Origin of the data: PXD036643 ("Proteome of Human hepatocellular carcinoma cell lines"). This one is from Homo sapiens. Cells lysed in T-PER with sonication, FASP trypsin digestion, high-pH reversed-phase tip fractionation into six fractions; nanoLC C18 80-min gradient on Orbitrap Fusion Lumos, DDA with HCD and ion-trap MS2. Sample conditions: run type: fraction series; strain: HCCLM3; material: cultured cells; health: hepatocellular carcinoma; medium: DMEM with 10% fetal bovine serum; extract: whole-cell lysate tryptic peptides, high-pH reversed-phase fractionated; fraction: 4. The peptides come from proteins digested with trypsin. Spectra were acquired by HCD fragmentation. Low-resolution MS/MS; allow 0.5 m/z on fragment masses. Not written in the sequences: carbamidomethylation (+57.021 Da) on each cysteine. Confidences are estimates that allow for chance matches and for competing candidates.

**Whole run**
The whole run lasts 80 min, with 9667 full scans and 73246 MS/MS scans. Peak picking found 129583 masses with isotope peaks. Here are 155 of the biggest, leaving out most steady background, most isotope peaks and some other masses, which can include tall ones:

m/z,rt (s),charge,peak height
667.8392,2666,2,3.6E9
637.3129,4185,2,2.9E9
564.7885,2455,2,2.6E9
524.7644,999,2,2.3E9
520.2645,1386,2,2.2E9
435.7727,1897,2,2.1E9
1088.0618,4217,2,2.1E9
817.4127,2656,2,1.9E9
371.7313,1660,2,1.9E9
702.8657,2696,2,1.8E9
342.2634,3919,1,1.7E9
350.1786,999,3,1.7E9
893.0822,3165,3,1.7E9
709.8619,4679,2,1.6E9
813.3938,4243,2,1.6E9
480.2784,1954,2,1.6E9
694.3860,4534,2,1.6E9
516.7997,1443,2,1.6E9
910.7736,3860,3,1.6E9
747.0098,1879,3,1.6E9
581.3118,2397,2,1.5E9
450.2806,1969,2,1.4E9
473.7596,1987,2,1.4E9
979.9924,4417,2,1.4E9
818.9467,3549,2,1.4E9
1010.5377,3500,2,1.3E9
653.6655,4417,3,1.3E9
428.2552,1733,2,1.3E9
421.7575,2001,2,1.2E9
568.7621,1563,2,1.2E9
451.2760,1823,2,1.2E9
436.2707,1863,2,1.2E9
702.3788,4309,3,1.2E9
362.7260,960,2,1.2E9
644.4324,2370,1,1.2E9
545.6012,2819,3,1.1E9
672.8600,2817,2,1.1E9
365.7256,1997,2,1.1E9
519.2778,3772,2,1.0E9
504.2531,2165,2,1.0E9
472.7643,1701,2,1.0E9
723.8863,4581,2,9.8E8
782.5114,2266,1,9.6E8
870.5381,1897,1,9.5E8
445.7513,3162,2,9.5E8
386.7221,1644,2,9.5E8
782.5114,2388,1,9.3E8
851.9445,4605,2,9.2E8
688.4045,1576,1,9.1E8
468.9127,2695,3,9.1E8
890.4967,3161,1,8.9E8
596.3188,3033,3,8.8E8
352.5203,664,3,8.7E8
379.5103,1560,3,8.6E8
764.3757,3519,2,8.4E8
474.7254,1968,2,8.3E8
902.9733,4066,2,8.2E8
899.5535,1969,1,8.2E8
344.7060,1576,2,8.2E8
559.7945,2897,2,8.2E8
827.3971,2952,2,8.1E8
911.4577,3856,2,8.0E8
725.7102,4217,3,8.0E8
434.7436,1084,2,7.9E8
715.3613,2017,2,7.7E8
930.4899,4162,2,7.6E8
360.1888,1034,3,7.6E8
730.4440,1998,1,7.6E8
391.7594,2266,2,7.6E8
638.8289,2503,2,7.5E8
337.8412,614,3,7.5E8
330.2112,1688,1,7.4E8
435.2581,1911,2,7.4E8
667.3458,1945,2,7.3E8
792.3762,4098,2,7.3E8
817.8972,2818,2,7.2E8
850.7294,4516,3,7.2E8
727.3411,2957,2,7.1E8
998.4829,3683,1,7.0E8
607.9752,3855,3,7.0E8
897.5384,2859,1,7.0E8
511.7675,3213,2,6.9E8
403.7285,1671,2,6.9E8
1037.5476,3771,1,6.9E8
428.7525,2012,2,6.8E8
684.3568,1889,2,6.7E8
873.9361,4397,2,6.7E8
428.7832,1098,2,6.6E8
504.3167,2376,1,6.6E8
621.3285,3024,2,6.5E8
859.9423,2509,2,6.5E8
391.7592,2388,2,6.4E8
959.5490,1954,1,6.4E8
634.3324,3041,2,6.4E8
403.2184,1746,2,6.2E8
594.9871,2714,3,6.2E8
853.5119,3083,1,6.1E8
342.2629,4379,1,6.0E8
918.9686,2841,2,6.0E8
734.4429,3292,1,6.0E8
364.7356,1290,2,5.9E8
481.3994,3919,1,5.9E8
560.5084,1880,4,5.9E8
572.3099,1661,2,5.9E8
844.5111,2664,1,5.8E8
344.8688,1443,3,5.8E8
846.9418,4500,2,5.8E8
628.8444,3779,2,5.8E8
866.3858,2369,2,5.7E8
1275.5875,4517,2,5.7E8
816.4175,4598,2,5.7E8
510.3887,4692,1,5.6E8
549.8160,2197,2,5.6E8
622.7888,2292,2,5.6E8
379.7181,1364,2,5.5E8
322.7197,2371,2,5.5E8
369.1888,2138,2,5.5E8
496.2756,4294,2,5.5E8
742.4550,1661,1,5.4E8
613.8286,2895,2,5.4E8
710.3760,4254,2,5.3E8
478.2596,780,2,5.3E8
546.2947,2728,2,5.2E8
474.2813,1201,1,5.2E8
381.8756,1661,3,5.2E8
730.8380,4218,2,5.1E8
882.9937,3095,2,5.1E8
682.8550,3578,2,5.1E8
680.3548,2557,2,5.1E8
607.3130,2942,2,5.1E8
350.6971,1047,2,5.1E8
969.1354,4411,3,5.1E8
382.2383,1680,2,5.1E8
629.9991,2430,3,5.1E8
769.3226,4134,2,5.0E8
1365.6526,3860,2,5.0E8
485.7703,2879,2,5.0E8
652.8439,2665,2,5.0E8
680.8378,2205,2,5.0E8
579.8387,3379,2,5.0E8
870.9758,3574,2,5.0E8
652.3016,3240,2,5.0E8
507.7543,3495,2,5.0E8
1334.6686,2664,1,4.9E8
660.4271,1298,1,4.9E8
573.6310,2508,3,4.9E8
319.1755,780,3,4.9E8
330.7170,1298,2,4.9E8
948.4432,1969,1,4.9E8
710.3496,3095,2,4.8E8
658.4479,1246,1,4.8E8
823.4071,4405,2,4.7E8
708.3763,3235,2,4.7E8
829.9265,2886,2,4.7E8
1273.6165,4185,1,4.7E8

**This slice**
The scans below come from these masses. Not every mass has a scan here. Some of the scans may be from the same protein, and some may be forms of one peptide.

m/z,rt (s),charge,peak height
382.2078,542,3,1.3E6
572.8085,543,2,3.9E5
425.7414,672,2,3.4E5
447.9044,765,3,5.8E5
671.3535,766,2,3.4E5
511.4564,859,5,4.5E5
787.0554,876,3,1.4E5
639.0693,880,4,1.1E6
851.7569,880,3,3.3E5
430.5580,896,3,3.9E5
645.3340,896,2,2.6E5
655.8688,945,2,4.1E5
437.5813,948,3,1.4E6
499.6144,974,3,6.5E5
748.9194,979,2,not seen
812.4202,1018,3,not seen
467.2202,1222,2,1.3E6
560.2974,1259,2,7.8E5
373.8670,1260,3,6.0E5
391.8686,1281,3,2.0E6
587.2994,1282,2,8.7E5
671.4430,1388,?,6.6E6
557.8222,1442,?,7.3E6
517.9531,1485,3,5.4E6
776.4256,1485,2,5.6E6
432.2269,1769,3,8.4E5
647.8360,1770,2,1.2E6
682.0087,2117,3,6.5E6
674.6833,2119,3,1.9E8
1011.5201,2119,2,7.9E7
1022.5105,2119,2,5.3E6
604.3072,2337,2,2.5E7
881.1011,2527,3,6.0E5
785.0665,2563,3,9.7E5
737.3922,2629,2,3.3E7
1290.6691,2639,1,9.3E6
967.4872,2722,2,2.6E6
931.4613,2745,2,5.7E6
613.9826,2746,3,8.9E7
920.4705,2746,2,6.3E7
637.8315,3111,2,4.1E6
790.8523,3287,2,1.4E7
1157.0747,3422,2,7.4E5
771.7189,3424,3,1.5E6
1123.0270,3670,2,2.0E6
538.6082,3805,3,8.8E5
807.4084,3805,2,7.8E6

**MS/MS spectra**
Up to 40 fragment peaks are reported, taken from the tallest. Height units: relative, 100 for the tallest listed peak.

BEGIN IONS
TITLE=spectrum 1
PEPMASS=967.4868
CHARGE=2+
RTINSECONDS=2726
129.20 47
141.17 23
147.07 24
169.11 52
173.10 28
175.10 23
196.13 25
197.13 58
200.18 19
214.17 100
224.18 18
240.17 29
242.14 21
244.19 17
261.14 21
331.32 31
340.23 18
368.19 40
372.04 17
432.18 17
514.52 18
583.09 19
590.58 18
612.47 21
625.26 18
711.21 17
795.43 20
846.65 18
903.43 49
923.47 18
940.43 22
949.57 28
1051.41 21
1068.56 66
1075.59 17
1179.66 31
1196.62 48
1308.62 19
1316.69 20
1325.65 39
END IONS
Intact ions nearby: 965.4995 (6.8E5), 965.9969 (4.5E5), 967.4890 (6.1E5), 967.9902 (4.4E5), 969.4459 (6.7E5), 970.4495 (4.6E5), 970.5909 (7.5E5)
Marked peaks: -
Peptide call: no peptide assigned

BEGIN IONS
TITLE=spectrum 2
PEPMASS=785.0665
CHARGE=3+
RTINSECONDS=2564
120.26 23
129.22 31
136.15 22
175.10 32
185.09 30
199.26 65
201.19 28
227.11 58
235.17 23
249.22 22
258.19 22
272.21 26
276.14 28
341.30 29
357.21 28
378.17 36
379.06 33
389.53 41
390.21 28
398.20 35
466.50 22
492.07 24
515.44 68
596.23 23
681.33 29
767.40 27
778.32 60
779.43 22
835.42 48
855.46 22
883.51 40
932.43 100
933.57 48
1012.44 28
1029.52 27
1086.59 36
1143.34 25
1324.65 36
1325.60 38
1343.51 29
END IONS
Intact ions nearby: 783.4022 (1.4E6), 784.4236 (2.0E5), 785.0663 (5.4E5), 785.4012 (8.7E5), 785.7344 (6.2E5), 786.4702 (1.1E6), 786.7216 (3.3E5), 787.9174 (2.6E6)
Marked peaks: [(175.10, "y1"), (249.22, "y5^2+"), (681.33, "y7"), (341.30, "y7^2+"), (778.32, "y8"), (835.42, "y9"), (932.43, "y10"), (1029.52, "y11"), (515.44, "y11^2+"), (1086.59, "y12"), (596.23, "b5"), (883.51, "b8"), (1324.65, "b13"), (1012.44, "y11-NH3"), (357.21, "a3"), (855.46, "a8"), (272.21, "y2 or b2"), (779.43, "y8 isotope"), (933.57, "y10 isotope")]
Peptide call: DRLPNLSSPSAEGPPGPPSGPAPR
ID confidence: very strong
Source protein: Target of Myb1 membrane trafficking protein (TOM1, O60784)

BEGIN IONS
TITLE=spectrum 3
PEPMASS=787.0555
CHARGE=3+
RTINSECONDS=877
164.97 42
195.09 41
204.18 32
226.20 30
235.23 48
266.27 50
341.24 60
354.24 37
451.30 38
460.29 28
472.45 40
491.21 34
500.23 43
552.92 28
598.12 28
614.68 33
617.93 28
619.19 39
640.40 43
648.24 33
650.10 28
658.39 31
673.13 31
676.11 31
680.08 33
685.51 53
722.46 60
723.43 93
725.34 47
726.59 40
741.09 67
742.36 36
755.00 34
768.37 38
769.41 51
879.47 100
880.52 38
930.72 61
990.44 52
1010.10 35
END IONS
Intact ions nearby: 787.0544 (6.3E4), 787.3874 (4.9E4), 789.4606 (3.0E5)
Marked peaks: [(204.18, "y2"), (341.24, "y3"), (879.47, "y8"), (685.51, "y12^2+"), (930.72, "y16^2+"), (722.46, "y19^3+"), (755.00, "y20^3+"), (195.09, "b2"), (266.27, "b3"), (500.23, "b5"), (725.34, "b7"), (990.44, "b9"), (741.09, "b13^2+"), (650.10, "b17^3+"), (1010.10, "b18^2+"), (880.52, "y8 isotope")]
Peptide call: PPAPHPQQHPQQHPQNQAHGK
ID confidence: strong
Source protein: Cytoskeleton-associated protein 4 (CKAP4, Q07065)

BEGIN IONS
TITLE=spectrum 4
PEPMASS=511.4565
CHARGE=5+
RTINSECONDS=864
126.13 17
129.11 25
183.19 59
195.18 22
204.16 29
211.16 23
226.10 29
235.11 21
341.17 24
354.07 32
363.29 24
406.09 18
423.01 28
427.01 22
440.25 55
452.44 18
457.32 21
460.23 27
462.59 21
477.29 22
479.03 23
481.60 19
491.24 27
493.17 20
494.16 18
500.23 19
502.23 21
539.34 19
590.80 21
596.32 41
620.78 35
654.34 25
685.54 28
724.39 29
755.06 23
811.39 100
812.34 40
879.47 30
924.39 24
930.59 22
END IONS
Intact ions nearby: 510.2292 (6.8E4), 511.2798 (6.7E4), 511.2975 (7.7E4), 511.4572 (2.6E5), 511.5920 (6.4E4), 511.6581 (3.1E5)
Compared with scan 3, the neutral mass is about 194.10 Da heavier. The peaks in common include scan 3's b2, y2, y3, y8, y12^2+, y16^2+ and y20^3+. Shifted by that mass: that scan's b3 to 460.23 (b5 here).
Marked peaks: [(204.16, "y2"), (341.17, "y3"), (654.34, "y6"), (879.47, "y8"), (440.25, "y8^2+"), (685.54, "y12^2+"), (457.32, "y12^3+"), (930.59, "y16^2+"), (620.78, "y16^3+"), (755.06, "y20^3+"), (195.18, "b2"), (460.23, "b5"), (129.11, "y1-H2O"), (539.34, "b6-H2O")]
Peptide call: PPPPAPHPQQHPQQHPQNQAHGK
ID confidence: strong
Source protein: Cytoskeleton-associated protein 4 (CKAP4, Q07065)

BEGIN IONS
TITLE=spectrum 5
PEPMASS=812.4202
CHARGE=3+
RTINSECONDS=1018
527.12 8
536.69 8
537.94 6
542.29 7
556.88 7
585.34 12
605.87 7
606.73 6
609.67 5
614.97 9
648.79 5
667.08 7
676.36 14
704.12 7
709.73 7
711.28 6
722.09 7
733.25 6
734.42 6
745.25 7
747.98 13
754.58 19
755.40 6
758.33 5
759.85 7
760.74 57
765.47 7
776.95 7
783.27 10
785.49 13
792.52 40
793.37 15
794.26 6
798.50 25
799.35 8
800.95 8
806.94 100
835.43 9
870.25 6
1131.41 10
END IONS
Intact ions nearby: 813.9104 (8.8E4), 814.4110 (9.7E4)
Marked peaks: [(745.25, "y9"), (711.28, "b7-NH3")]
Peptide call: LCVGRAAAAAAAVAVPLAGGQEGSPGGG
ID confidence: weak
Source protein: RNA polymerase-associated protein RTF1 homolog (RTF1, Q92541), if the peptide is right

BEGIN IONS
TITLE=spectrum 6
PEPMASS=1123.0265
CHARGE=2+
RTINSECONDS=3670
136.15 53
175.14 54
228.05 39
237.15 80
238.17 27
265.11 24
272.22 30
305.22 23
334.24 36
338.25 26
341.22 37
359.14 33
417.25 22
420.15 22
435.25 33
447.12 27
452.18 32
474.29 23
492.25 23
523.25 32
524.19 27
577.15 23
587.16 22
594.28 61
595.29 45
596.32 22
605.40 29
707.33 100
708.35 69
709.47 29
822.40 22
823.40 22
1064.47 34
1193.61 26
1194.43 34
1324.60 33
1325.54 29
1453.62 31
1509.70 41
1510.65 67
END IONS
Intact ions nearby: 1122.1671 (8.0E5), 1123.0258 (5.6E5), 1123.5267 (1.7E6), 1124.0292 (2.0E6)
Marked peaks: [(175.14, "y1"), (338.25, "y2"), (452.18, "y3"), (523.25, "y4"), (594.28, "y5"), (707.33, "y6"), (822.40, "y7"), (1064.47, "y9"), (1193.61, "y10"), (1324.60, "y11"), (1509.70, "y14"), (265.11, "b2"), (492.25, "b5-H2O"), (605.40, "b6-H2O"), (237.15, "a2"), (136.15, "imm. Y"), (1325.54, "y11 isotope")]
Peptide call: TYSTGLLGGAMENQDIAANYR
ID confidence: very strong
Source protein: DDB1- and CUL4-associated factor 1 (DCAF1, Q9Y4B6)

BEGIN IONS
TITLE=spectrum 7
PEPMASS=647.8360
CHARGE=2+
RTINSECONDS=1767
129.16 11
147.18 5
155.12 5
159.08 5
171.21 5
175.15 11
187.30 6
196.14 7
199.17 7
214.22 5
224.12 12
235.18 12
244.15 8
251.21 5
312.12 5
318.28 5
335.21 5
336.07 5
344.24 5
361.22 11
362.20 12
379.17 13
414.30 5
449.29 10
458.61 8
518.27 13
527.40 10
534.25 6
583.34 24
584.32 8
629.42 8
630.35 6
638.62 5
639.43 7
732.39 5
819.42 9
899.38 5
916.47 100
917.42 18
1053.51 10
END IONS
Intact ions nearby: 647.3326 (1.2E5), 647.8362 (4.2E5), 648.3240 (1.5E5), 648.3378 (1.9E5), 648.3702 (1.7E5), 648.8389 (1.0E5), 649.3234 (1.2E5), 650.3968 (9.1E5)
Marked peaks: [(175.15, "y1"), (732.39, "y6"), (819.42, "y7"), (916.47, "y8"), (1053.51, "y9"), (527.40, "y9^2+"), (379.17, "b3"), (899.38, "y8-NH3"), (518.27, "y9-H2O^2+"), (224.12, "b2-H2O"), (361.22, "b3-H2O"), (362.20, "b3-NH3"), (214.22, "a2"), (917.42, "y8 isotope")]
Peptide call: QLHPSNCLGIR
ID confidence: very strong
Source protein: Kelch-like protein 4 (KLHL4, Q9C0H6) (or a close relative)

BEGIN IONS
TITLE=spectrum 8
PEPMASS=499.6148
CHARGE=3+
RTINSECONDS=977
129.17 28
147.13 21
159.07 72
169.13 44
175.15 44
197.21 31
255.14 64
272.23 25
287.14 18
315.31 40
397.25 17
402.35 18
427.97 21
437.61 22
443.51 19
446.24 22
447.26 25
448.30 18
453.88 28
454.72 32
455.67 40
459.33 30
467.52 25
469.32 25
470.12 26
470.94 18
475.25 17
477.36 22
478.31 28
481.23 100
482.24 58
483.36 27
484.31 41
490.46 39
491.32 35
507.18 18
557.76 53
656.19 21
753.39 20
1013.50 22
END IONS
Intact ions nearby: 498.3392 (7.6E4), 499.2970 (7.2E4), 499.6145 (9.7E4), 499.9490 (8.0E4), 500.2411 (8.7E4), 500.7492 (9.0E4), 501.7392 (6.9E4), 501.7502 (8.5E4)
Marked peaks: [(147.13, "y1"), (1013.50, "y9"), (507.18, "y9^2+"), (557.76, "y10^2+"), (656.19, "y12^2+"), (437.61, "y12^3+"), (484.31, "b5"), (129.17, "y1-H2O"), (477.36, "y4-H2O"), (478.31, "y4-NH3"), (169.13, "b2-H2O"), (159.07, "a2")]
Peptide call: SVPVTPARPPPHNK
ID confidence: strong
Source protein: Cell division cycle-associated protein 3 (CDCA3, Q99618)

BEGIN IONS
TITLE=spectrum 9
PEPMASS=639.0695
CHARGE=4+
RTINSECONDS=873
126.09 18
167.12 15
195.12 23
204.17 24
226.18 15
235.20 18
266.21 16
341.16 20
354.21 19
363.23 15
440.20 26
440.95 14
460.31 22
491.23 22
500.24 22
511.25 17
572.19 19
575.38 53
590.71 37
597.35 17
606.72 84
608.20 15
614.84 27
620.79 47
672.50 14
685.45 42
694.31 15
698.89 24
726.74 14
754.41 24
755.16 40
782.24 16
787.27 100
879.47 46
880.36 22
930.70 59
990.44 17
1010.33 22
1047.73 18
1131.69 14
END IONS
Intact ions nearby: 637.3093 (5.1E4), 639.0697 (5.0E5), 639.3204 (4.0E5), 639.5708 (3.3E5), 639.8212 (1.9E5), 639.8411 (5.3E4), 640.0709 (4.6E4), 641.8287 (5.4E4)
Same neutral mass as scan 4, in a different charge state and at about the same time. The peaks in common include scan 4's y2, y3, y8, y8^2+, y12^2+, y16^2+, y16^3+ and y20^3+.
Marked peaks: [(204.17, "y2"), (341.16, "y3"), (879.47, "y8"), (440.20, "y8^2+"), (685.45, "y12^2+"), (930.70, "y16^2+"), (620.79, "y16^3+"), (1047.73, "y18^2+"), (698.89, "y18^3+"), (1131.69, "y20^2+"), (755.16, "y20^3+"), (787.27, "y21^3+"), (195.12, "b2"), (460.31, "b5"), (694.31, "b7"), (167.12, "a2"), (880.36, "y8 isotope")]
Peptide call: PPPPAPHPQQHPQQHPQNQAHGK
ID confidence: very strong
Source protein: Cytoskeleton-associated protein 4 (CKAP4, Q07065)

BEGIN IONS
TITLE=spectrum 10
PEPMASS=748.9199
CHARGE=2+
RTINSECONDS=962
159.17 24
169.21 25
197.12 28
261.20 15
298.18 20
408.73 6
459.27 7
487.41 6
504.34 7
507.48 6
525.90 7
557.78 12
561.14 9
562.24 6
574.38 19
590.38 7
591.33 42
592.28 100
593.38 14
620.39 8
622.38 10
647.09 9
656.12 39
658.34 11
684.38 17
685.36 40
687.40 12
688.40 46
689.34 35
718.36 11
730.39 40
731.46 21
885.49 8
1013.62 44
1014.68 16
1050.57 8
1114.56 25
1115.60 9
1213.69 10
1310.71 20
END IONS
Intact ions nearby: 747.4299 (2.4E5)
The same neutral mass as scan 8, at another charge and at about the same time. The peaks in common include scan 8's y9, y9^2+, y10^2+ and y12^2+.
Marked peaks: [(261.20, "y2"), (592.28, "y5"), (1013.62, "y9"), (507.48, "y9^2+"), (1114.56, "y10"), (557.78, "y10^2+"), (1213.69, "y11"), (1310.71, "y12"), (656.12, "y12^2+"), (574.38, "y5-H2O"), (169.21, "b2-H2O"), (159.17, "a2"), (593.38, "y5 isotope"), (1014.68, "y9 isotope"), (1115.60, "y10 isotope")]
Peptide call: SVPVTPARPPPHNK
ID confidence: very strong
Source protein: Cell division cycle-associated protein 3 (CDCA3, Q99618)

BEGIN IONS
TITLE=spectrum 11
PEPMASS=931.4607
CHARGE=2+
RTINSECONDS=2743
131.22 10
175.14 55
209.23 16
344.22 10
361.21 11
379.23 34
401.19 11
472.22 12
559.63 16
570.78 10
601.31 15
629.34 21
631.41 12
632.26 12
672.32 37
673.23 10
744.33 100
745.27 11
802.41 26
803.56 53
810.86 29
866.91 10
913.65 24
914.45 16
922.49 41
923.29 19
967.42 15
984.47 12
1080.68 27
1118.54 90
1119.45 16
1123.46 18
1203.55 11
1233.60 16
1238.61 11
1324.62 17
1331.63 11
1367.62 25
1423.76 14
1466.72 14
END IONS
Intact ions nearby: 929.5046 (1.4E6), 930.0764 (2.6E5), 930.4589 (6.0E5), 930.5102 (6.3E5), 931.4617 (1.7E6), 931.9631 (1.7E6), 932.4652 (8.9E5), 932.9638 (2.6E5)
Marked peaks: [(175.14, "y1"), (631.41, "y6"), (1118.54, "y11"), (1233.60, "y12"), (810.86, "y15^2+"), (379.23, "b3"), (629.34, "b5"), (744.33, "b6"), (1367.62, "y13-NH3"), (1466.72, "y14-NH3"), (361.21, "b3-H2O"), (601.31, "a5"), (1203.55, "a11"), (1331.63, "a12"), (922.49, "precursor-H2O^2+"), (745.27, "b6 isotope"), (1119.45, "y11 isotope")]
Peptide call: LQHVEDGVLSMQVASAR + a sodium ion in place of a proton (+21.982 Da) (site open)
ID confidence: weak
Source protein: Cytoskeleton-associated protein 4 (CKAP4, Q07065), if the peptide is right

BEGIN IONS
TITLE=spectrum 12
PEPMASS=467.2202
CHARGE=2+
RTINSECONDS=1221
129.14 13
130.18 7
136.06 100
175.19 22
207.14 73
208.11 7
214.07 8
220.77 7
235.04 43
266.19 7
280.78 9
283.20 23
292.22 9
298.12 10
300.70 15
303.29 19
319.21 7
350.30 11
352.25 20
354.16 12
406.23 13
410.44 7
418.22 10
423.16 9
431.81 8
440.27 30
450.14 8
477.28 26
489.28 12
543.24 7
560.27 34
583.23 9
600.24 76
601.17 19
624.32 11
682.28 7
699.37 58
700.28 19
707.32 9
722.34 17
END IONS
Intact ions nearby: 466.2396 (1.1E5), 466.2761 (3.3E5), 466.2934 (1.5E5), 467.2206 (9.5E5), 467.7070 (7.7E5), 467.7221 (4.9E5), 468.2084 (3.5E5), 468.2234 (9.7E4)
Marked peaks: [(175.19, "y1"), (303.29, "y2"), (440.27, "y3"), (600.24, "y4"), (300.70, "y4^2+"), (699.37, "y5"), (350.30, "y5^2+"), (431.81, "y6^2+"), (235.04, "b2"), (583.23, "y4-NH3"), (682.28, "y5-NH3"), (207.14, "a2"), (136.06, "imm. Y"), (601.17, "y4 isotope"), (700.28, "y5 isotope")]
Peptide call: AYVCHQR
ID confidence: very strong
Source protein: Glutamine--tRNA ligase (QARS1, P47897)

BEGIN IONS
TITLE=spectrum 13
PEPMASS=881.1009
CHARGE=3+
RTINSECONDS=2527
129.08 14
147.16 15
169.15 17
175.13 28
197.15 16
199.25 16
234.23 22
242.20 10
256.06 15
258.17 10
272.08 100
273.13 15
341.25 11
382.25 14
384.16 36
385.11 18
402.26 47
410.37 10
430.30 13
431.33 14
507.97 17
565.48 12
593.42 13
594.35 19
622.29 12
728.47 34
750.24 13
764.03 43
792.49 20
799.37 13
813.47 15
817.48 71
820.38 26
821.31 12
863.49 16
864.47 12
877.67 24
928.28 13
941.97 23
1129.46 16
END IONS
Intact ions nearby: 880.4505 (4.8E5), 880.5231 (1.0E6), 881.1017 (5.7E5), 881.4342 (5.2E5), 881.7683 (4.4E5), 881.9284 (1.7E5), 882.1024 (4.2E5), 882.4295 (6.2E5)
Marked peaks: [(147.16, "y1"), (234.23, "y2"), (402.26, "y4"), (258.17, "y5^2+"), (382.25, "b4"), (820.38, "b8"), (507.97, "b10^2+"), (1129.46, "b11"), (565.48, "b11^2+"), (764.03, "b16^2+"), (813.47, "b17^2+"), (877.67, "b18^2+"), (941.97, "b19^2+"), (129.08, "y1-H2O"), (384.16, "y4-H2O"), (197.15, "b2-NH3"), (792.49, "a8"), (728.47, "y14^2+ or b15^2+"), (821.31, "b8 isotope")]
Peptide call: GRPAPGFHHGDGPGN[Deamidated]AVQEIMIPASK
ID confidence: moderate
Source protein: Far upstream element-binding protein 1 (FUBP1, Q96AE4), if the peptide is right

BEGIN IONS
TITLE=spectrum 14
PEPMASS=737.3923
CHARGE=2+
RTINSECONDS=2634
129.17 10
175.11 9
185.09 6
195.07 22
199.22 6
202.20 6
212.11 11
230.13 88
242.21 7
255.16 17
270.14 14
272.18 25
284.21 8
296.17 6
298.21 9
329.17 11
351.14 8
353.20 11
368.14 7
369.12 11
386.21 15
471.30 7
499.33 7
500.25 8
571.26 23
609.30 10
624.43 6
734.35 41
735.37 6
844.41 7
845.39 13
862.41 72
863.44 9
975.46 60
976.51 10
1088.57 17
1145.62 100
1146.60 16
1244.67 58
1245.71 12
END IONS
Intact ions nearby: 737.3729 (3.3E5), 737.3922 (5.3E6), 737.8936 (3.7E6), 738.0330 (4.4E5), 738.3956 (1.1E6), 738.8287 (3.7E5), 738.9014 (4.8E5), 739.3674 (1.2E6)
Marked peaks: [(175.11, "y1"), (272.18, "y2"), (500.25, "y4"), (571.26, "y5"), (734.35, "y6"), (862.41, "y7"), (975.46, "y8"), (1145.62, "y10"), (1244.67, "y11"), (230.13, "b2"), (329.17, "b3"), (499.33, "b5"), (255.16, "y2-NH3"), (844.41, "y7-H2O"), (845.39, "y7-NH3"), (212.11, "b2-H2O"), (369.12, "b4-NH3"), (202.20, "a2"), (471.30, "a5"), (386.21, "b4 or y3"), (1088.57, "y9 or b10"), (735.37, "y6 isotope"), (863.44, "y7 isotope"), (976.51, "y8 isotope"), (1146.60, "y10 isotope"), (1245.71, "y11 isotope")]
Peptide call: TQVGLIQYANNPR
ID confidence: very strong
Source protein: Integrin alpha-2 (ITGA2, P17301)

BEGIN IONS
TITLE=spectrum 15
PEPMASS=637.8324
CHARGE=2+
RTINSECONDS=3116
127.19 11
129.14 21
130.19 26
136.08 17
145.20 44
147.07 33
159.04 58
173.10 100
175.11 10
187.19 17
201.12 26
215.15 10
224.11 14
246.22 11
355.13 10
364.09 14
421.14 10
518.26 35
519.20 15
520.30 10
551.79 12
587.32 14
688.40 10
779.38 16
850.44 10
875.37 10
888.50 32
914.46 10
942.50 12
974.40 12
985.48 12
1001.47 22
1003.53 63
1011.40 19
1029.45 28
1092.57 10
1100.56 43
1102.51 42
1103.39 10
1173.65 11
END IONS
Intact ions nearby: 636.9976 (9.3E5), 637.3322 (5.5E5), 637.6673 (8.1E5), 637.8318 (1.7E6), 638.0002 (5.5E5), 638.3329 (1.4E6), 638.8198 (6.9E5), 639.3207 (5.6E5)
Marked peaks: -
Peptide call: none found

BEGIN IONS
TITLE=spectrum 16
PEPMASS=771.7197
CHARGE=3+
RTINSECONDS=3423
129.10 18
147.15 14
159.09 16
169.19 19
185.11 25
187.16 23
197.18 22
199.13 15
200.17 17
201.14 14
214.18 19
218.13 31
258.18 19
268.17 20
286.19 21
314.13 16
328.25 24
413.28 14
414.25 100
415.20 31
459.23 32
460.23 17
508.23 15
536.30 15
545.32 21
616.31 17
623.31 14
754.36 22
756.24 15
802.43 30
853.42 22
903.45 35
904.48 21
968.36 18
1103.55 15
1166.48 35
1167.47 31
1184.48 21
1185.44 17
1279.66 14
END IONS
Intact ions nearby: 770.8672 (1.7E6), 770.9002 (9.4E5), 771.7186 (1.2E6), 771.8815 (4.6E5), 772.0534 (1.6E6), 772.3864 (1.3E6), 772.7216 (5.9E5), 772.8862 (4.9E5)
Marked peaks: [(147.15, "y1"), (218.13, "y2"), (159.09, "y3^2+"), (414.25, "y4"), (545.32, "y5"), (616.31, "y6"), (802.43, "y8"), (903.45, "y9"), (536.30, "b5"), (623.31, "b6"), (754.36, "b7"), (853.42, "b8"), (968.36, "b9"), (1184.48, "b11"), (756.24, "b14^2+"), (129.10, "y1-H2O"), (1166.48, "b11-H2O"), (185.11, "a2"), (314.13, "a3"), (508.23, "a5"), (200.17, "y2-H2O or b4^2+"), (415.20, "y4 isotope"), (904.48, "y9 isotope"), (1167.47, "b11-H2O isotope"), (1185.44, "b11 isotope")]
Peptide call: VIEGHSMVDESLITGEAMPVAK
ID confidence: very strong
Source protein: Copper-transporting ATPase 1 (ATP7A, Q04656)

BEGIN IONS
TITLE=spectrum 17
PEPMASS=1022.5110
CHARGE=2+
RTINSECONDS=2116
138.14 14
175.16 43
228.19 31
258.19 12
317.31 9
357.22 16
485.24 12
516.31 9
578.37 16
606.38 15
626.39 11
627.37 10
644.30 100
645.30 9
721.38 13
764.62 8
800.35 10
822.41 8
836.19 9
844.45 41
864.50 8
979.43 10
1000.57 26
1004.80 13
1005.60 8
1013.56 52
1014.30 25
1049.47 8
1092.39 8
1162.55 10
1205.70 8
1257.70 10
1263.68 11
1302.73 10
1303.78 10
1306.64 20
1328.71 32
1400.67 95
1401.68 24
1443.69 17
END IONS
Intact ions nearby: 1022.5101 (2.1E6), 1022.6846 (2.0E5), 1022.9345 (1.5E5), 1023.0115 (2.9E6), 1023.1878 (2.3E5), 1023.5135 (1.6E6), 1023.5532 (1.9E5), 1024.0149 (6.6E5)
Marked peaks: -
Peptide call: no reliable match

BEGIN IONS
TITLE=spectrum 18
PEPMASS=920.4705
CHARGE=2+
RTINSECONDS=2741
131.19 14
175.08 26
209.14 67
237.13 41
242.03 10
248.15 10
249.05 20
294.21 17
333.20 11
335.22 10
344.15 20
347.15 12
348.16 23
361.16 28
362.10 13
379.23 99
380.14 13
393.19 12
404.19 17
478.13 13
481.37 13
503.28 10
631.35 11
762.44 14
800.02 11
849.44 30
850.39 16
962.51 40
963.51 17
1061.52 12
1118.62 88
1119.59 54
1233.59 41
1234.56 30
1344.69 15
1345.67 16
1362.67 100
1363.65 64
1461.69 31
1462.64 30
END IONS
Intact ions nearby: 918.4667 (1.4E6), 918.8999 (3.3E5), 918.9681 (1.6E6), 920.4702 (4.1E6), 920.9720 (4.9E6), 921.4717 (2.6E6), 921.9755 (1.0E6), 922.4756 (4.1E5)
Marked peaks: [(175.08, "y1"), (333.20, "y3"), (404.19, "y4"), (503.28, "y5"), (631.35, "y6"), (762.44, "y7"), (849.44, "y8"), (962.51, "y9"), (1118.62, "y11"), (1233.59, "y12"), (1362.67, "y13"), (1461.69, "y14"), (800.02, "y15^2+"), (242.03, "b2"), (379.23, "b3"), (478.13, "b4"), (1344.69, "y13-H2O"), (1345.67, "y13-NH3"), (361.16, "b3-H2O"), (1061.52, "y10 or b10-NH3"), (380.14, "b3 isotope"), (850.39, "y8 isotope"), (963.51, "y9 isotope"), (1119.59, "y11 isotope"), (1234.56, "y12 isotope"), (1363.65, "y13 isotope"), (1462.64, "y14 isotope")]
Peptide call: LQHVEDGVLSMQVASAR
ID confidence: very strong
Source protein: Cytoskeleton-associated protein 4 (CKAP4, Q07065)

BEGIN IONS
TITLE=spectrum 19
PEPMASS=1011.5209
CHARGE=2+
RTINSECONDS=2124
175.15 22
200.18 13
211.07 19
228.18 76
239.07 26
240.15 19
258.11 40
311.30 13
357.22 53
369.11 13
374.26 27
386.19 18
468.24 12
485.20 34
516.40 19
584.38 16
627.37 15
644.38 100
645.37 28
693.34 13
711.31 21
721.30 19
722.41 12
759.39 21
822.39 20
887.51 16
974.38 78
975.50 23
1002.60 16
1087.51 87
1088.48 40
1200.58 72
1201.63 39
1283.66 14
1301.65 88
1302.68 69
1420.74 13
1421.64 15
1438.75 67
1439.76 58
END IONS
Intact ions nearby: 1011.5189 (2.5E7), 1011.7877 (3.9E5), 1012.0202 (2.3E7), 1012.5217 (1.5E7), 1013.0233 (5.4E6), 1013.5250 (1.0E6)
Marked peaks: [(175.15, "y1"), (516.40, "y5"), (644.38, "y6"), (759.39, "y7"), (887.51, "y8"), (974.38, "y9"), (1087.51, "y10"), (1200.58, "y11"), (1301.65, "y12"), (1438.75, "y13"), (228.18, "b2"), (357.22, "b3"), (485.20, "b4"), (584.38, "b5"), (721.30, "b6"), (822.39, "b7"), (627.37, "y6-NH3"), (1283.66, "y12-H2O"), (1420.74, "y13-H2O"), (1421.64, "y13-NH3"), (211.07, "b2-NH3"), (468.24, "b4-NH3"), (200.18, "a2"), (693.34, "a6"), (1002.60, "precursor-H2O^2+"), (645.37, "y6 isotope"), (975.50, "y9 isotope"), (1088.48, "y10 isotope"), (1201.63, "y11 isotope"), (1302.68, "y12 isotope"), (1439.76, "y13 isotope")]
Peptide call: VQEQVHTLLSQDQAQAAR
ID confidence: very strong
Source protein: Cytoskeleton-associated protein 4 (CKAP4, Q07065)

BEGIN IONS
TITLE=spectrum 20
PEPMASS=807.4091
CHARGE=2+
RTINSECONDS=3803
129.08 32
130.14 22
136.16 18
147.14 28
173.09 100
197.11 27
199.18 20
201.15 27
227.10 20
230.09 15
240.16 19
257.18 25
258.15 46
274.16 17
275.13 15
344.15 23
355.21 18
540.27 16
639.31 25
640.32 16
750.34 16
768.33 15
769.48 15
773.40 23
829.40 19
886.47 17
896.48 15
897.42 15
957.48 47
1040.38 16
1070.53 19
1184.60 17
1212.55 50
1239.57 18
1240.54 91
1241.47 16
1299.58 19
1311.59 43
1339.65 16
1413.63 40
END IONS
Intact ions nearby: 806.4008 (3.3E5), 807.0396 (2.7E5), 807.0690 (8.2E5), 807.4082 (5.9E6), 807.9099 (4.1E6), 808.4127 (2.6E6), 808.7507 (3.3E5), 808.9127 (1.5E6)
Marked peaks: [(147.14, "y1"), (275.13, "y2"), (773.40, "y6"), (886.47, "y7"), (957.48, "y8"), (1070.53, "y9"), (1184.60, "y10"), (1299.58, "y11"), (1413.63, "y12"), (201.15, "b2"), (1240.54, "b11"), (1339.65, "b12"), (129.08, "y1-H2O"), (257.18, "y2-H2O"), (258.15, "y2-NH3"), (639.31, "b6-H2O"), (173.09, "a2"), (1212.55, "a11"), (1311.59, "a12"), (1241.47, "b11 isotope")]
Peptide call: SINDNIAIFTEVQK and a sodium ion in place of a proton (+21.982 Da), position not fixed by the fragments
ID confidence: strong
Source protein: Cytoskeleton-associated protein 4 (CKAP4, Q07065)

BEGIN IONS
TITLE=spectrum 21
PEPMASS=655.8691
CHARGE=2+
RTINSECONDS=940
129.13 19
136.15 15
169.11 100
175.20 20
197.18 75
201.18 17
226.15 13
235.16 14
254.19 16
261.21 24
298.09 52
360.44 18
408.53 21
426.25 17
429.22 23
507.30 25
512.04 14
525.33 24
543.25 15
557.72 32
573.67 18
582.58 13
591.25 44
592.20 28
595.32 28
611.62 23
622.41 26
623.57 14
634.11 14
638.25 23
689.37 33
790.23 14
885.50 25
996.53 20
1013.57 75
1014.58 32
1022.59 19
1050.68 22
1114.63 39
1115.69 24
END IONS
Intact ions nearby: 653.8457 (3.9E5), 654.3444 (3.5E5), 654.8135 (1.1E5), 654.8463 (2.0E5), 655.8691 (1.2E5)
Compared with scan 8, this peptide measures about 186.10 Da lighter. The peaks in common include that scan's y9, y9^2+ and y10^2+. Shifted by that mass: that scan's b5 to 298.09 (b3 here).
Marked peaks: [(261.21, "y2"), (689.37, "y6"), (1013.57, "y9"), (507.30, "y9^2+"), (1114.63, "y10"), (557.72, "y10^2+"), (197.18, "b2"), (298.09, "b3"), (622.41, "b6"), (360.44, "b7^2+"), (1050.68, "b10"), (129.13, "y1-H2O"), (996.53, "y9-NH3"), (169.11, "a2"), (885.50, "a9"), (1022.59, "a10"), (1014.58, "y9 isotope"), (1115.69, "y10 isotope")]
Peptide call: PVTPARPPPHNK
ID confidence: very strong
Source protein: Cell division cycle-associated protein 3 (CDCA3, Q99618)

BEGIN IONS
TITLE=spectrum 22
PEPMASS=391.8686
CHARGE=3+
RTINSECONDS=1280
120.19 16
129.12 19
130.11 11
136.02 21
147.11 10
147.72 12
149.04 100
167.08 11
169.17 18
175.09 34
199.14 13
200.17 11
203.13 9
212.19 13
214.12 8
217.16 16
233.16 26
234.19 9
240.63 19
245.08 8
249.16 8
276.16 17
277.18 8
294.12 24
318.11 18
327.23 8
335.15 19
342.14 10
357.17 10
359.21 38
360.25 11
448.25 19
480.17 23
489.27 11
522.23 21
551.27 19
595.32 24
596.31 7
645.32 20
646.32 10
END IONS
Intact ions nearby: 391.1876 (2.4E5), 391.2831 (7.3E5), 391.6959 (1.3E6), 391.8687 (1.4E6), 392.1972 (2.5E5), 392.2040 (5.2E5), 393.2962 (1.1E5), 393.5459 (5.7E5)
Marked peaks: [(175.09, "y1"), (335.15, "y2"), (448.25, "y3"), (595.32, "y4"), (294.12, "b2"), (147.72, "b2^2+"), (212.19, "b3^2+"), (480.17, "b4"), (240.63, "b4^2+"), (318.11, "y2-NH3"), (276.16, "b2-H2O"), (129.12, "a1"), (120.19, "imm. F"), (596.31, "y4 isotope")]
Peptide call: RHEGVFICR
ID confidence: very strong
Source protein: rRNA 2'-O-methyltransferase fibrillarin (FBL, P22087)

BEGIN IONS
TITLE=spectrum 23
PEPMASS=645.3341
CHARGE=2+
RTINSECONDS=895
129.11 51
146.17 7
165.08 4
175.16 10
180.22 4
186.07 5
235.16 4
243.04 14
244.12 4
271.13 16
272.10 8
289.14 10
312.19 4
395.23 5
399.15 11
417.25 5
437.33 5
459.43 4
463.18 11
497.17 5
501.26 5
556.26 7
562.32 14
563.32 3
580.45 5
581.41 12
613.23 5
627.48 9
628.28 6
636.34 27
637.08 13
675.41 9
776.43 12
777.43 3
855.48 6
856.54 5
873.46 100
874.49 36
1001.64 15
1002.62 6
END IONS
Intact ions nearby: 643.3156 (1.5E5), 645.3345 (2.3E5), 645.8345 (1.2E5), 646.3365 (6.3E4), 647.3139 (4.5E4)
Marked peaks: [(175.16, "y1"), (463.18, "y4"), (562.32, "y5"), (675.41, "y6"), (776.43, "y7"), (873.46, "y8"), (437.33, "y8^2+"), (1001.64, "y9"), (501.26, "y9^2+"), (581.41, "y10^2+"), (289.14, "b2"), (417.25, "b3"), (855.48, "y8-H2O"), (271.13, "b2-H2O"), (399.15, "b3-H2O"), (497.17, "b4-NH3"), (636.34, "precursor-H2O^2+"), (563.32, "y5 isotope"), (777.43, "y7 isotope"), (874.49, "y8 isotope"), (1002.62, "y9 isotope")]
Peptide call: QCKPTIVSNSR
ID confidence: very strong
Source protein: RNA polymerase-associated protein RTF1 homolog (RTF1, Q92541)

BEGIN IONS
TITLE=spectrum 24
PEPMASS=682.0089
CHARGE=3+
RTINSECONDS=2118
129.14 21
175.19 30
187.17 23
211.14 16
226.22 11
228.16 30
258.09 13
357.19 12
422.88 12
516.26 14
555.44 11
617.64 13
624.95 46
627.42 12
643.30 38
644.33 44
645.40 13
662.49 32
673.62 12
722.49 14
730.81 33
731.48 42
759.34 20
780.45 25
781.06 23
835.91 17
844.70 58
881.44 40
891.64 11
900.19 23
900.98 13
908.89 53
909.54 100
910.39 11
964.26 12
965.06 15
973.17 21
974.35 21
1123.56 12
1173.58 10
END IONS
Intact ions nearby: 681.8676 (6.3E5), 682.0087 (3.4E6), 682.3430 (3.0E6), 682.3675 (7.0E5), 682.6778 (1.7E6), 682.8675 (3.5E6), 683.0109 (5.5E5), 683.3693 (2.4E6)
Compared with scan 19, the neutral mass is about 21.98 Da heavier. The peaks in common include scan 19's b2, b3, y1, y5 and y6.
Marked peaks: [(175.19, "y1"), (516.26, "y5"), (644.33, "y6"), (555.44, "y10^2+"), (662.49, "y12^2+"), (730.81, "y13^2+"), (780.45, "y14^2+"), (844.70, "y15^2+"), (908.89, "y16^2+"), (973.17, "y17^2+"), (228.16, "b2"), (357.19, "b3"), (627.42, "y6-NH3"), (211.14, "b2-NH3"), (835.91, "y15-NH3^2+ or y15-H2O^2+"), (900.19, "b16^2+ or y16-H2O^2+"), (645.40, "y6 isotope")]
Peptide call: VQEQVHTLLSQDQAQAAR plus a sodium ion in place of a proton (+21.982 Da), site not determined
ID confidence: strong
Source protein: Cytoskeleton-associated protein 4 (CKAP4, Q07065)

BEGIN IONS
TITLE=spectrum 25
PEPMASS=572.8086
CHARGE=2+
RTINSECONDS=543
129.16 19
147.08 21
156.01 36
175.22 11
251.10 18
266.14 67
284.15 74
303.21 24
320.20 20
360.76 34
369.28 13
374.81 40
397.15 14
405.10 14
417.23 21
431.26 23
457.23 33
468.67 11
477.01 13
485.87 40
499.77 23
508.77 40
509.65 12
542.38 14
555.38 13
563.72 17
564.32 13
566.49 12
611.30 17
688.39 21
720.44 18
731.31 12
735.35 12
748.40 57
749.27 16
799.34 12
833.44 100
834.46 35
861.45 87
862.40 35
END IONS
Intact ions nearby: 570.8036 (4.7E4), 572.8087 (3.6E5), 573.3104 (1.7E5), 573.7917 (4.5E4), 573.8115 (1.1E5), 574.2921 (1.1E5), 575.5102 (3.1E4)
Marked peaks: [(147.08, "y1"), (284.15, "y2"), (397.15, "y3"), (688.39, "y6"), (320.20, "b2"), (457.23, "b3"), (611.30, "b5"), (748.40, "b6"), (374.81, "b6^2+"), (861.45, "b7"), (431.26, "b7^2+"), (499.77, "b8^2+"), (129.16, "y1-H2O"), (266.14, "y2-H2O"), (303.21, "b2-NH3"), (731.31, "b6-NH3"), (563.72, "precursor-H2O^2+"), (749.27, "b6 isotope"), (862.40, "b7 isotope")]
Peptide call: YRHPGHIHK
ID confidence: very strong
Source protein: Malonyl-CoA-acyl carrier protein transacylase, mitochondrial (MCAT, Q8IVS2)

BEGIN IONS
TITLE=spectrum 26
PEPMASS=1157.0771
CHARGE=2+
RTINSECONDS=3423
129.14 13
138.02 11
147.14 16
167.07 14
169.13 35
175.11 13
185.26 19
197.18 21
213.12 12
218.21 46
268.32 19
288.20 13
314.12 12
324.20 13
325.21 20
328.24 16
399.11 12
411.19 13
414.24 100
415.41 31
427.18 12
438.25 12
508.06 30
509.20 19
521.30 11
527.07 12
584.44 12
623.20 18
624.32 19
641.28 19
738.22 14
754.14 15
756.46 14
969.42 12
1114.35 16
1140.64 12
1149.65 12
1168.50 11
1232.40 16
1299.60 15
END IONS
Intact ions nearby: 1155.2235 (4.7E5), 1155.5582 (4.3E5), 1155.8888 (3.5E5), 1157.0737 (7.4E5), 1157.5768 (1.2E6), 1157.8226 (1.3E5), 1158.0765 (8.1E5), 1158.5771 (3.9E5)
The same neutral mass as scan 16, in a different charge state and at about the same time. Shared peaks include that scan's b6, b7, b14^2+, y1, y2 and y4.
Marked peaks: [(147.14, "y1"), (218.21, "y2"), (414.24, "y4"), (213.12, "b2"), (399.11, "b4"), (623.20, "b6"), (754.14, "b7"), (756.46, "b14^2+"), (129.14, "y1-H2O"), (324.20, "b3-H2O"), (185.26, "a2"), (314.12, "a3"), (415.41, "y4 isotope")]
Peptide call: VIEGHSMVDESLITGEAMPVAK
ID confidence: strong
Source protein: Copper-transporting ATPase 1 (ATP7A, Q04656)

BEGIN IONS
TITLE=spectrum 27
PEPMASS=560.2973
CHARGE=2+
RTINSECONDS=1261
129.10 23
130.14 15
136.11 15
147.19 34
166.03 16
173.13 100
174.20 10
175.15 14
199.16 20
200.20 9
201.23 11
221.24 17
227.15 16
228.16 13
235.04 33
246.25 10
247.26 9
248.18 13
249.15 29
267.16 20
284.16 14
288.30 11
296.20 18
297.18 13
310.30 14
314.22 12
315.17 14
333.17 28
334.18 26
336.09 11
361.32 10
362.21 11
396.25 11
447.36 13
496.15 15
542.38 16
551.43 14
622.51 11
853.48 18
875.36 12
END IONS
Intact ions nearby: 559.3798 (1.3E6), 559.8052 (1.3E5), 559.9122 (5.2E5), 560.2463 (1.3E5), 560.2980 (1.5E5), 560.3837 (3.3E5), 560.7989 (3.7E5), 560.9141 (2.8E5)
Marked peaks: [(147.19, "y1"), (284.16, "y2"), (853.48, "y8"), (267.16, "b2"), (129.10, "y1-H2O"), (249.15, "b2-H2O"), (336.09, "b3-H2O"), (551.43, "precursor-H2O^2+")]
Peptide call: EHSALAINHK
ID confidence: strong
Source protein: CTP synthase 1 (CTPS1, P17812) (or a close relative)

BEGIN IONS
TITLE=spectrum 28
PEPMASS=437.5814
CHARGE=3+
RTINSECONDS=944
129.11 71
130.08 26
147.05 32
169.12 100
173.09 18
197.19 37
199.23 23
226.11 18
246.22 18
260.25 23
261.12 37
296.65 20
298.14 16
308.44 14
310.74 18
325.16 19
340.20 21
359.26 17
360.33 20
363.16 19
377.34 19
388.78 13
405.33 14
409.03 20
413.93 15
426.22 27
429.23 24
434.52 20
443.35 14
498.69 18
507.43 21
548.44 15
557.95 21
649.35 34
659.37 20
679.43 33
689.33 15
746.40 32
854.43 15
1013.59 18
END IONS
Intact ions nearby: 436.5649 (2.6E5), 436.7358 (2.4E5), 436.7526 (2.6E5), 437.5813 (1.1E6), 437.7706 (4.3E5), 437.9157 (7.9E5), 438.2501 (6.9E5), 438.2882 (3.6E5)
The same neutral mass as scan 21, in a different charge state and at about the same time. The peaks in common include scan 21's b2, b3, b7^2+, y2, y6, y9, y9^2+ and y10^2+.
Marked peaks: [(147.05, "y1"), (261.12, "y2"), (296.65, "y5^2+"), (689.33, "y6"), (1013.59, "y9"), (507.43, "y9^2+"), (557.95, "y10^2+"), (405.33, "y11^3+"), (197.19, "b2"), (298.14, "b3"), (360.33, "b7^2+"), (409.03, "b8^2+"), (129.11, "y1-H2O"), (169.12, "a2")]
Peptide call: PVTPARPPPHNK
ID confidence: very strong
Source protein: Cell division cycle-associated protein 3 (CDCA3, Q99618)

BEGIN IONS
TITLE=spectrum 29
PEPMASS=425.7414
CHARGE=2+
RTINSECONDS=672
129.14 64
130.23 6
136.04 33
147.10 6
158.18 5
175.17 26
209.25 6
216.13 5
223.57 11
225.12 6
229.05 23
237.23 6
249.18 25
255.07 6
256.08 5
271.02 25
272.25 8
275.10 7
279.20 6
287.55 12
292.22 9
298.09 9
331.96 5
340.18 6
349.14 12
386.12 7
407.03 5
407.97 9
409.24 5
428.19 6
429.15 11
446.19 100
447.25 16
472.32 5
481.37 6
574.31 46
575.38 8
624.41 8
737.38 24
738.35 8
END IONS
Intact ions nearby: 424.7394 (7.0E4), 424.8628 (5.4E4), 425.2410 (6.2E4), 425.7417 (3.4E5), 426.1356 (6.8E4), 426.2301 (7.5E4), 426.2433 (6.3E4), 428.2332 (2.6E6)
Marked peaks: -
Peptide call: unidentified

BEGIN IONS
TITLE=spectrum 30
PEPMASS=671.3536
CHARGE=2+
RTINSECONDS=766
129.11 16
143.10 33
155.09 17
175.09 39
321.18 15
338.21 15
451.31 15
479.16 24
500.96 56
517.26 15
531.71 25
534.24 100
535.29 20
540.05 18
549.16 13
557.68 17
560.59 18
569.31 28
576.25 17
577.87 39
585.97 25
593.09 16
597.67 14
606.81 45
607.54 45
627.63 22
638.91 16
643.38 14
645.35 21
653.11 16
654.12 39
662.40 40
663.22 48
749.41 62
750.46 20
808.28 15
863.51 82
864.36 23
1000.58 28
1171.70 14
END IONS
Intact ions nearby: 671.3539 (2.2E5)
Marked peaks: [(175.09, "y1"), (338.21, "y2"), (534.24, "y4"), (749.41, "y6"), (863.51, "y7"), (1000.58, "y8"), (500.96, "y8^2+"), (557.68, "y9^2+"), (1171.70, "y10"), (479.16, "b5"), (808.28, "b8"), (321.18, "y2-NH3"), (517.26, "y4-NH3"), (645.35, "y5-NH3"), (576.25, "b6-NH3"), (143.10, "a2"), (451.31, "a5"), (535.29, "y4 isotope"), (750.46, "y6 isotope"), (864.36, "y7 isotope")]
Peptide call: GIGNHNSKPVYR
ID confidence: very strong
Source protein: RNA polymerase-associated protein RTF1 homolog (RTF1, Q92541)

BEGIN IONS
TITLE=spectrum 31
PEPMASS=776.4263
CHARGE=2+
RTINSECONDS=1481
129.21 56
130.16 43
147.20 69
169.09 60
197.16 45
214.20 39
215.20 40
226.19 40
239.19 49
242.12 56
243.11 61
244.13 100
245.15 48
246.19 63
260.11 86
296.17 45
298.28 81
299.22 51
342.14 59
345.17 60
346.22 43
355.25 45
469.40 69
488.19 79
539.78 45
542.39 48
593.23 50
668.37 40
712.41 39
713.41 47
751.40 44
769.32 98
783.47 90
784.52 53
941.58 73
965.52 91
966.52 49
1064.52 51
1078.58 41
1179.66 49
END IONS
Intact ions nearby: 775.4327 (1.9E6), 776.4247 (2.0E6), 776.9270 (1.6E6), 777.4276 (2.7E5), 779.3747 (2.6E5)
Marked peaks: [(147.20, "y1"), (246.19, "y2"), (488.19, "y4"), (783.47, "y7"), (941.58, "y9"), (1078.58, "y10"), (539.78, "y10^2+"), (1179.66, "y11"), (260.11, "b3"), (668.37, "b7"), (769.32, "b8"), (965.52, "b10"), (1064.52, "b11"), (242.12, "b3-H2O"), (355.25, "b4-H2O"), (751.40, "b8-H2O"), (345.17, "a4"), (784.52, "y7 isotope"), (966.52, "b10 isotope")]
Peptide call: TGTITHGTPVVNQVK
ID confidence: very strong
Source protein: Copper-transporting ATPase 1 (ATP7A, Q04656)

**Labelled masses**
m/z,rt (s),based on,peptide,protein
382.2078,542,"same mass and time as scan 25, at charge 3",YRHPGHIHK,MCAT
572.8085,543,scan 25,YRHPGHIHK,MCAT
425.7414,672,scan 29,unknown,-
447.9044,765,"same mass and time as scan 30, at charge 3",GIGNHNSKPVYR,RTF1
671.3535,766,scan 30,GIGNHNSKPVYR,RTF1
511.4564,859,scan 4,PPPPAPHPQQHPQQHPQNQAHGK,CKAP4
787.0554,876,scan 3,PPAPHPQQHPQQHPQNQAHGK,CKAP4
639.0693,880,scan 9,PPPPAPHPQQHPQQHPQNQAHGK,CKAP4
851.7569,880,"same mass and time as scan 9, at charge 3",PPPPAPHPQQHPQQHPQNQAHGK,CKAP4
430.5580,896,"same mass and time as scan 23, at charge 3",QCKPTIVSNSR,RTF1
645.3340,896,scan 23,QCKPTIVSNSR,RTF1
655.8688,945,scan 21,PVTPARPPPHNK,CDCA3
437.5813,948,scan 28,PVTPARPPPHNK,CDCA3
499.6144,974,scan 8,SVPVTPARPPPHNK,CDCA3
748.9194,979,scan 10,SVPVTPARPPPHNK,CDCA3
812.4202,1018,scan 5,LCVGRAAAAAAAVAVPLAGGQEGSPGGG (uncertain),"RTF1, if the peptide is right"
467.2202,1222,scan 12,AYVCHQR,QARS1
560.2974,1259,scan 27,EHSALAINHK,CTPS1 (or a close relative)
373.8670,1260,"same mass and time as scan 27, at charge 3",EHSALAINHK,CTPS1 (or a close relative)
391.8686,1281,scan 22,RHEGVFICR,FBL
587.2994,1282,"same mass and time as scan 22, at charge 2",RHEGVFICR,FBL
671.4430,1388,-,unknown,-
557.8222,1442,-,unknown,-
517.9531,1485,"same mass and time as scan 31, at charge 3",TGTITHGTPVVNQVK,ATP7A
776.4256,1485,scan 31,TGTITHGTPVVNQVK,ATP7A
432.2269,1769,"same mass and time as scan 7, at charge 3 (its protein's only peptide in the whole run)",QLHPSNCLGIR,KLHL4 (or a close relative) (rests on one peptide)
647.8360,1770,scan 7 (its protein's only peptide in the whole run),QLHPSNCLGIR,KLHL4 (or a close relative) (rests on one peptide)
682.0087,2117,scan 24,VQEQVHTLLSQDQAQAAR with a sodium ion in place of a proton (+21.982 Da) (unlocalised),CKAP4
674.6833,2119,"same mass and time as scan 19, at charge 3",VQEQVHTLLSQDQAQAAR,CKAP4
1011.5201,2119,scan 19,VQEQVHTLLSQDQAQAAR,CKAP4
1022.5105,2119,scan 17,unknown,-
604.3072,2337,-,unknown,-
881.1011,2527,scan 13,GRPAPGFHHGDGPGN[Deamidated]AVQEIMIPASK (uncertain),"FUBP1, if the peptide is right"
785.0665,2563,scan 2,DRLPNLSSPSAEGPPGPPSGPAPR,TOM1
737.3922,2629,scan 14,TQVGLIQYANNPR,ITGA2
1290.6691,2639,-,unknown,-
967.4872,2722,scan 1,unknown,-
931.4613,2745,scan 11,"LQHVEDGVLSMQVASAR, carrying a sodium ion in place of a proton (+21.982 Da) at an undetermined site (only a guess)","CKAP4, if the peptide is right"
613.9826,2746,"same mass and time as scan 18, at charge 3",LQHVEDGVLSMQVASAR,CKAP4
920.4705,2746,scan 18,LQHVEDGVLSMQVASAR,CKAP4
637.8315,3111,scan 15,unknown,-
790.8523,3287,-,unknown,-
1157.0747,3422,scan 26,VIEGHSMVDESLITGEAMPVAK,ATP7A
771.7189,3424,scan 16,VIEGHSMVDESLITGEAMPVAK,ATP7A
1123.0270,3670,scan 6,TYSTGLLGGAMENQDIAANYR,DCAF1
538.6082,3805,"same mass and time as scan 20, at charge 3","SINDNIAIFTEVQK plus a sodium ion in place of a proton (+21.982 Da), site not determined",CKAP4
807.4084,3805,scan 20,"SINDNIAIFTEVQK and a sodium ion in place of a proton (+21.982 Da), position not fixed by the fragments",CKAP4

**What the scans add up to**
- Scans 3, 4, 9, 18, 19, 20 and 24: 5 peptides of Cytoskeleton-associated protein 4 (CKAP4, Q07065). These scans cover residues 44-66, 247-260, 413-429 and 506-523 of its 602 residues. Scan 11 may belong here too.
- Scans 8, 10, 21 and 28: 2 peptides of Cell division cycle-associated protein 3 (CDCA3, Q99618). These scans cover residues 6-19 of its 268 residues.
- Scans 16, 26 and 31: 2 peptides of Copper-transporting ATPase 1 (ATP7A, Q04656). These scans cover residues 862-883 and 1046-1060 of its 1500 residues.
- Scans 23 and 30: 2 peptides of RNA polymerase-associated protein RTF1 homolog (RTF1, Q92541). These scans cover residues 390-401 and 598-608 of its 710 residues. Scan 5 may belong here too.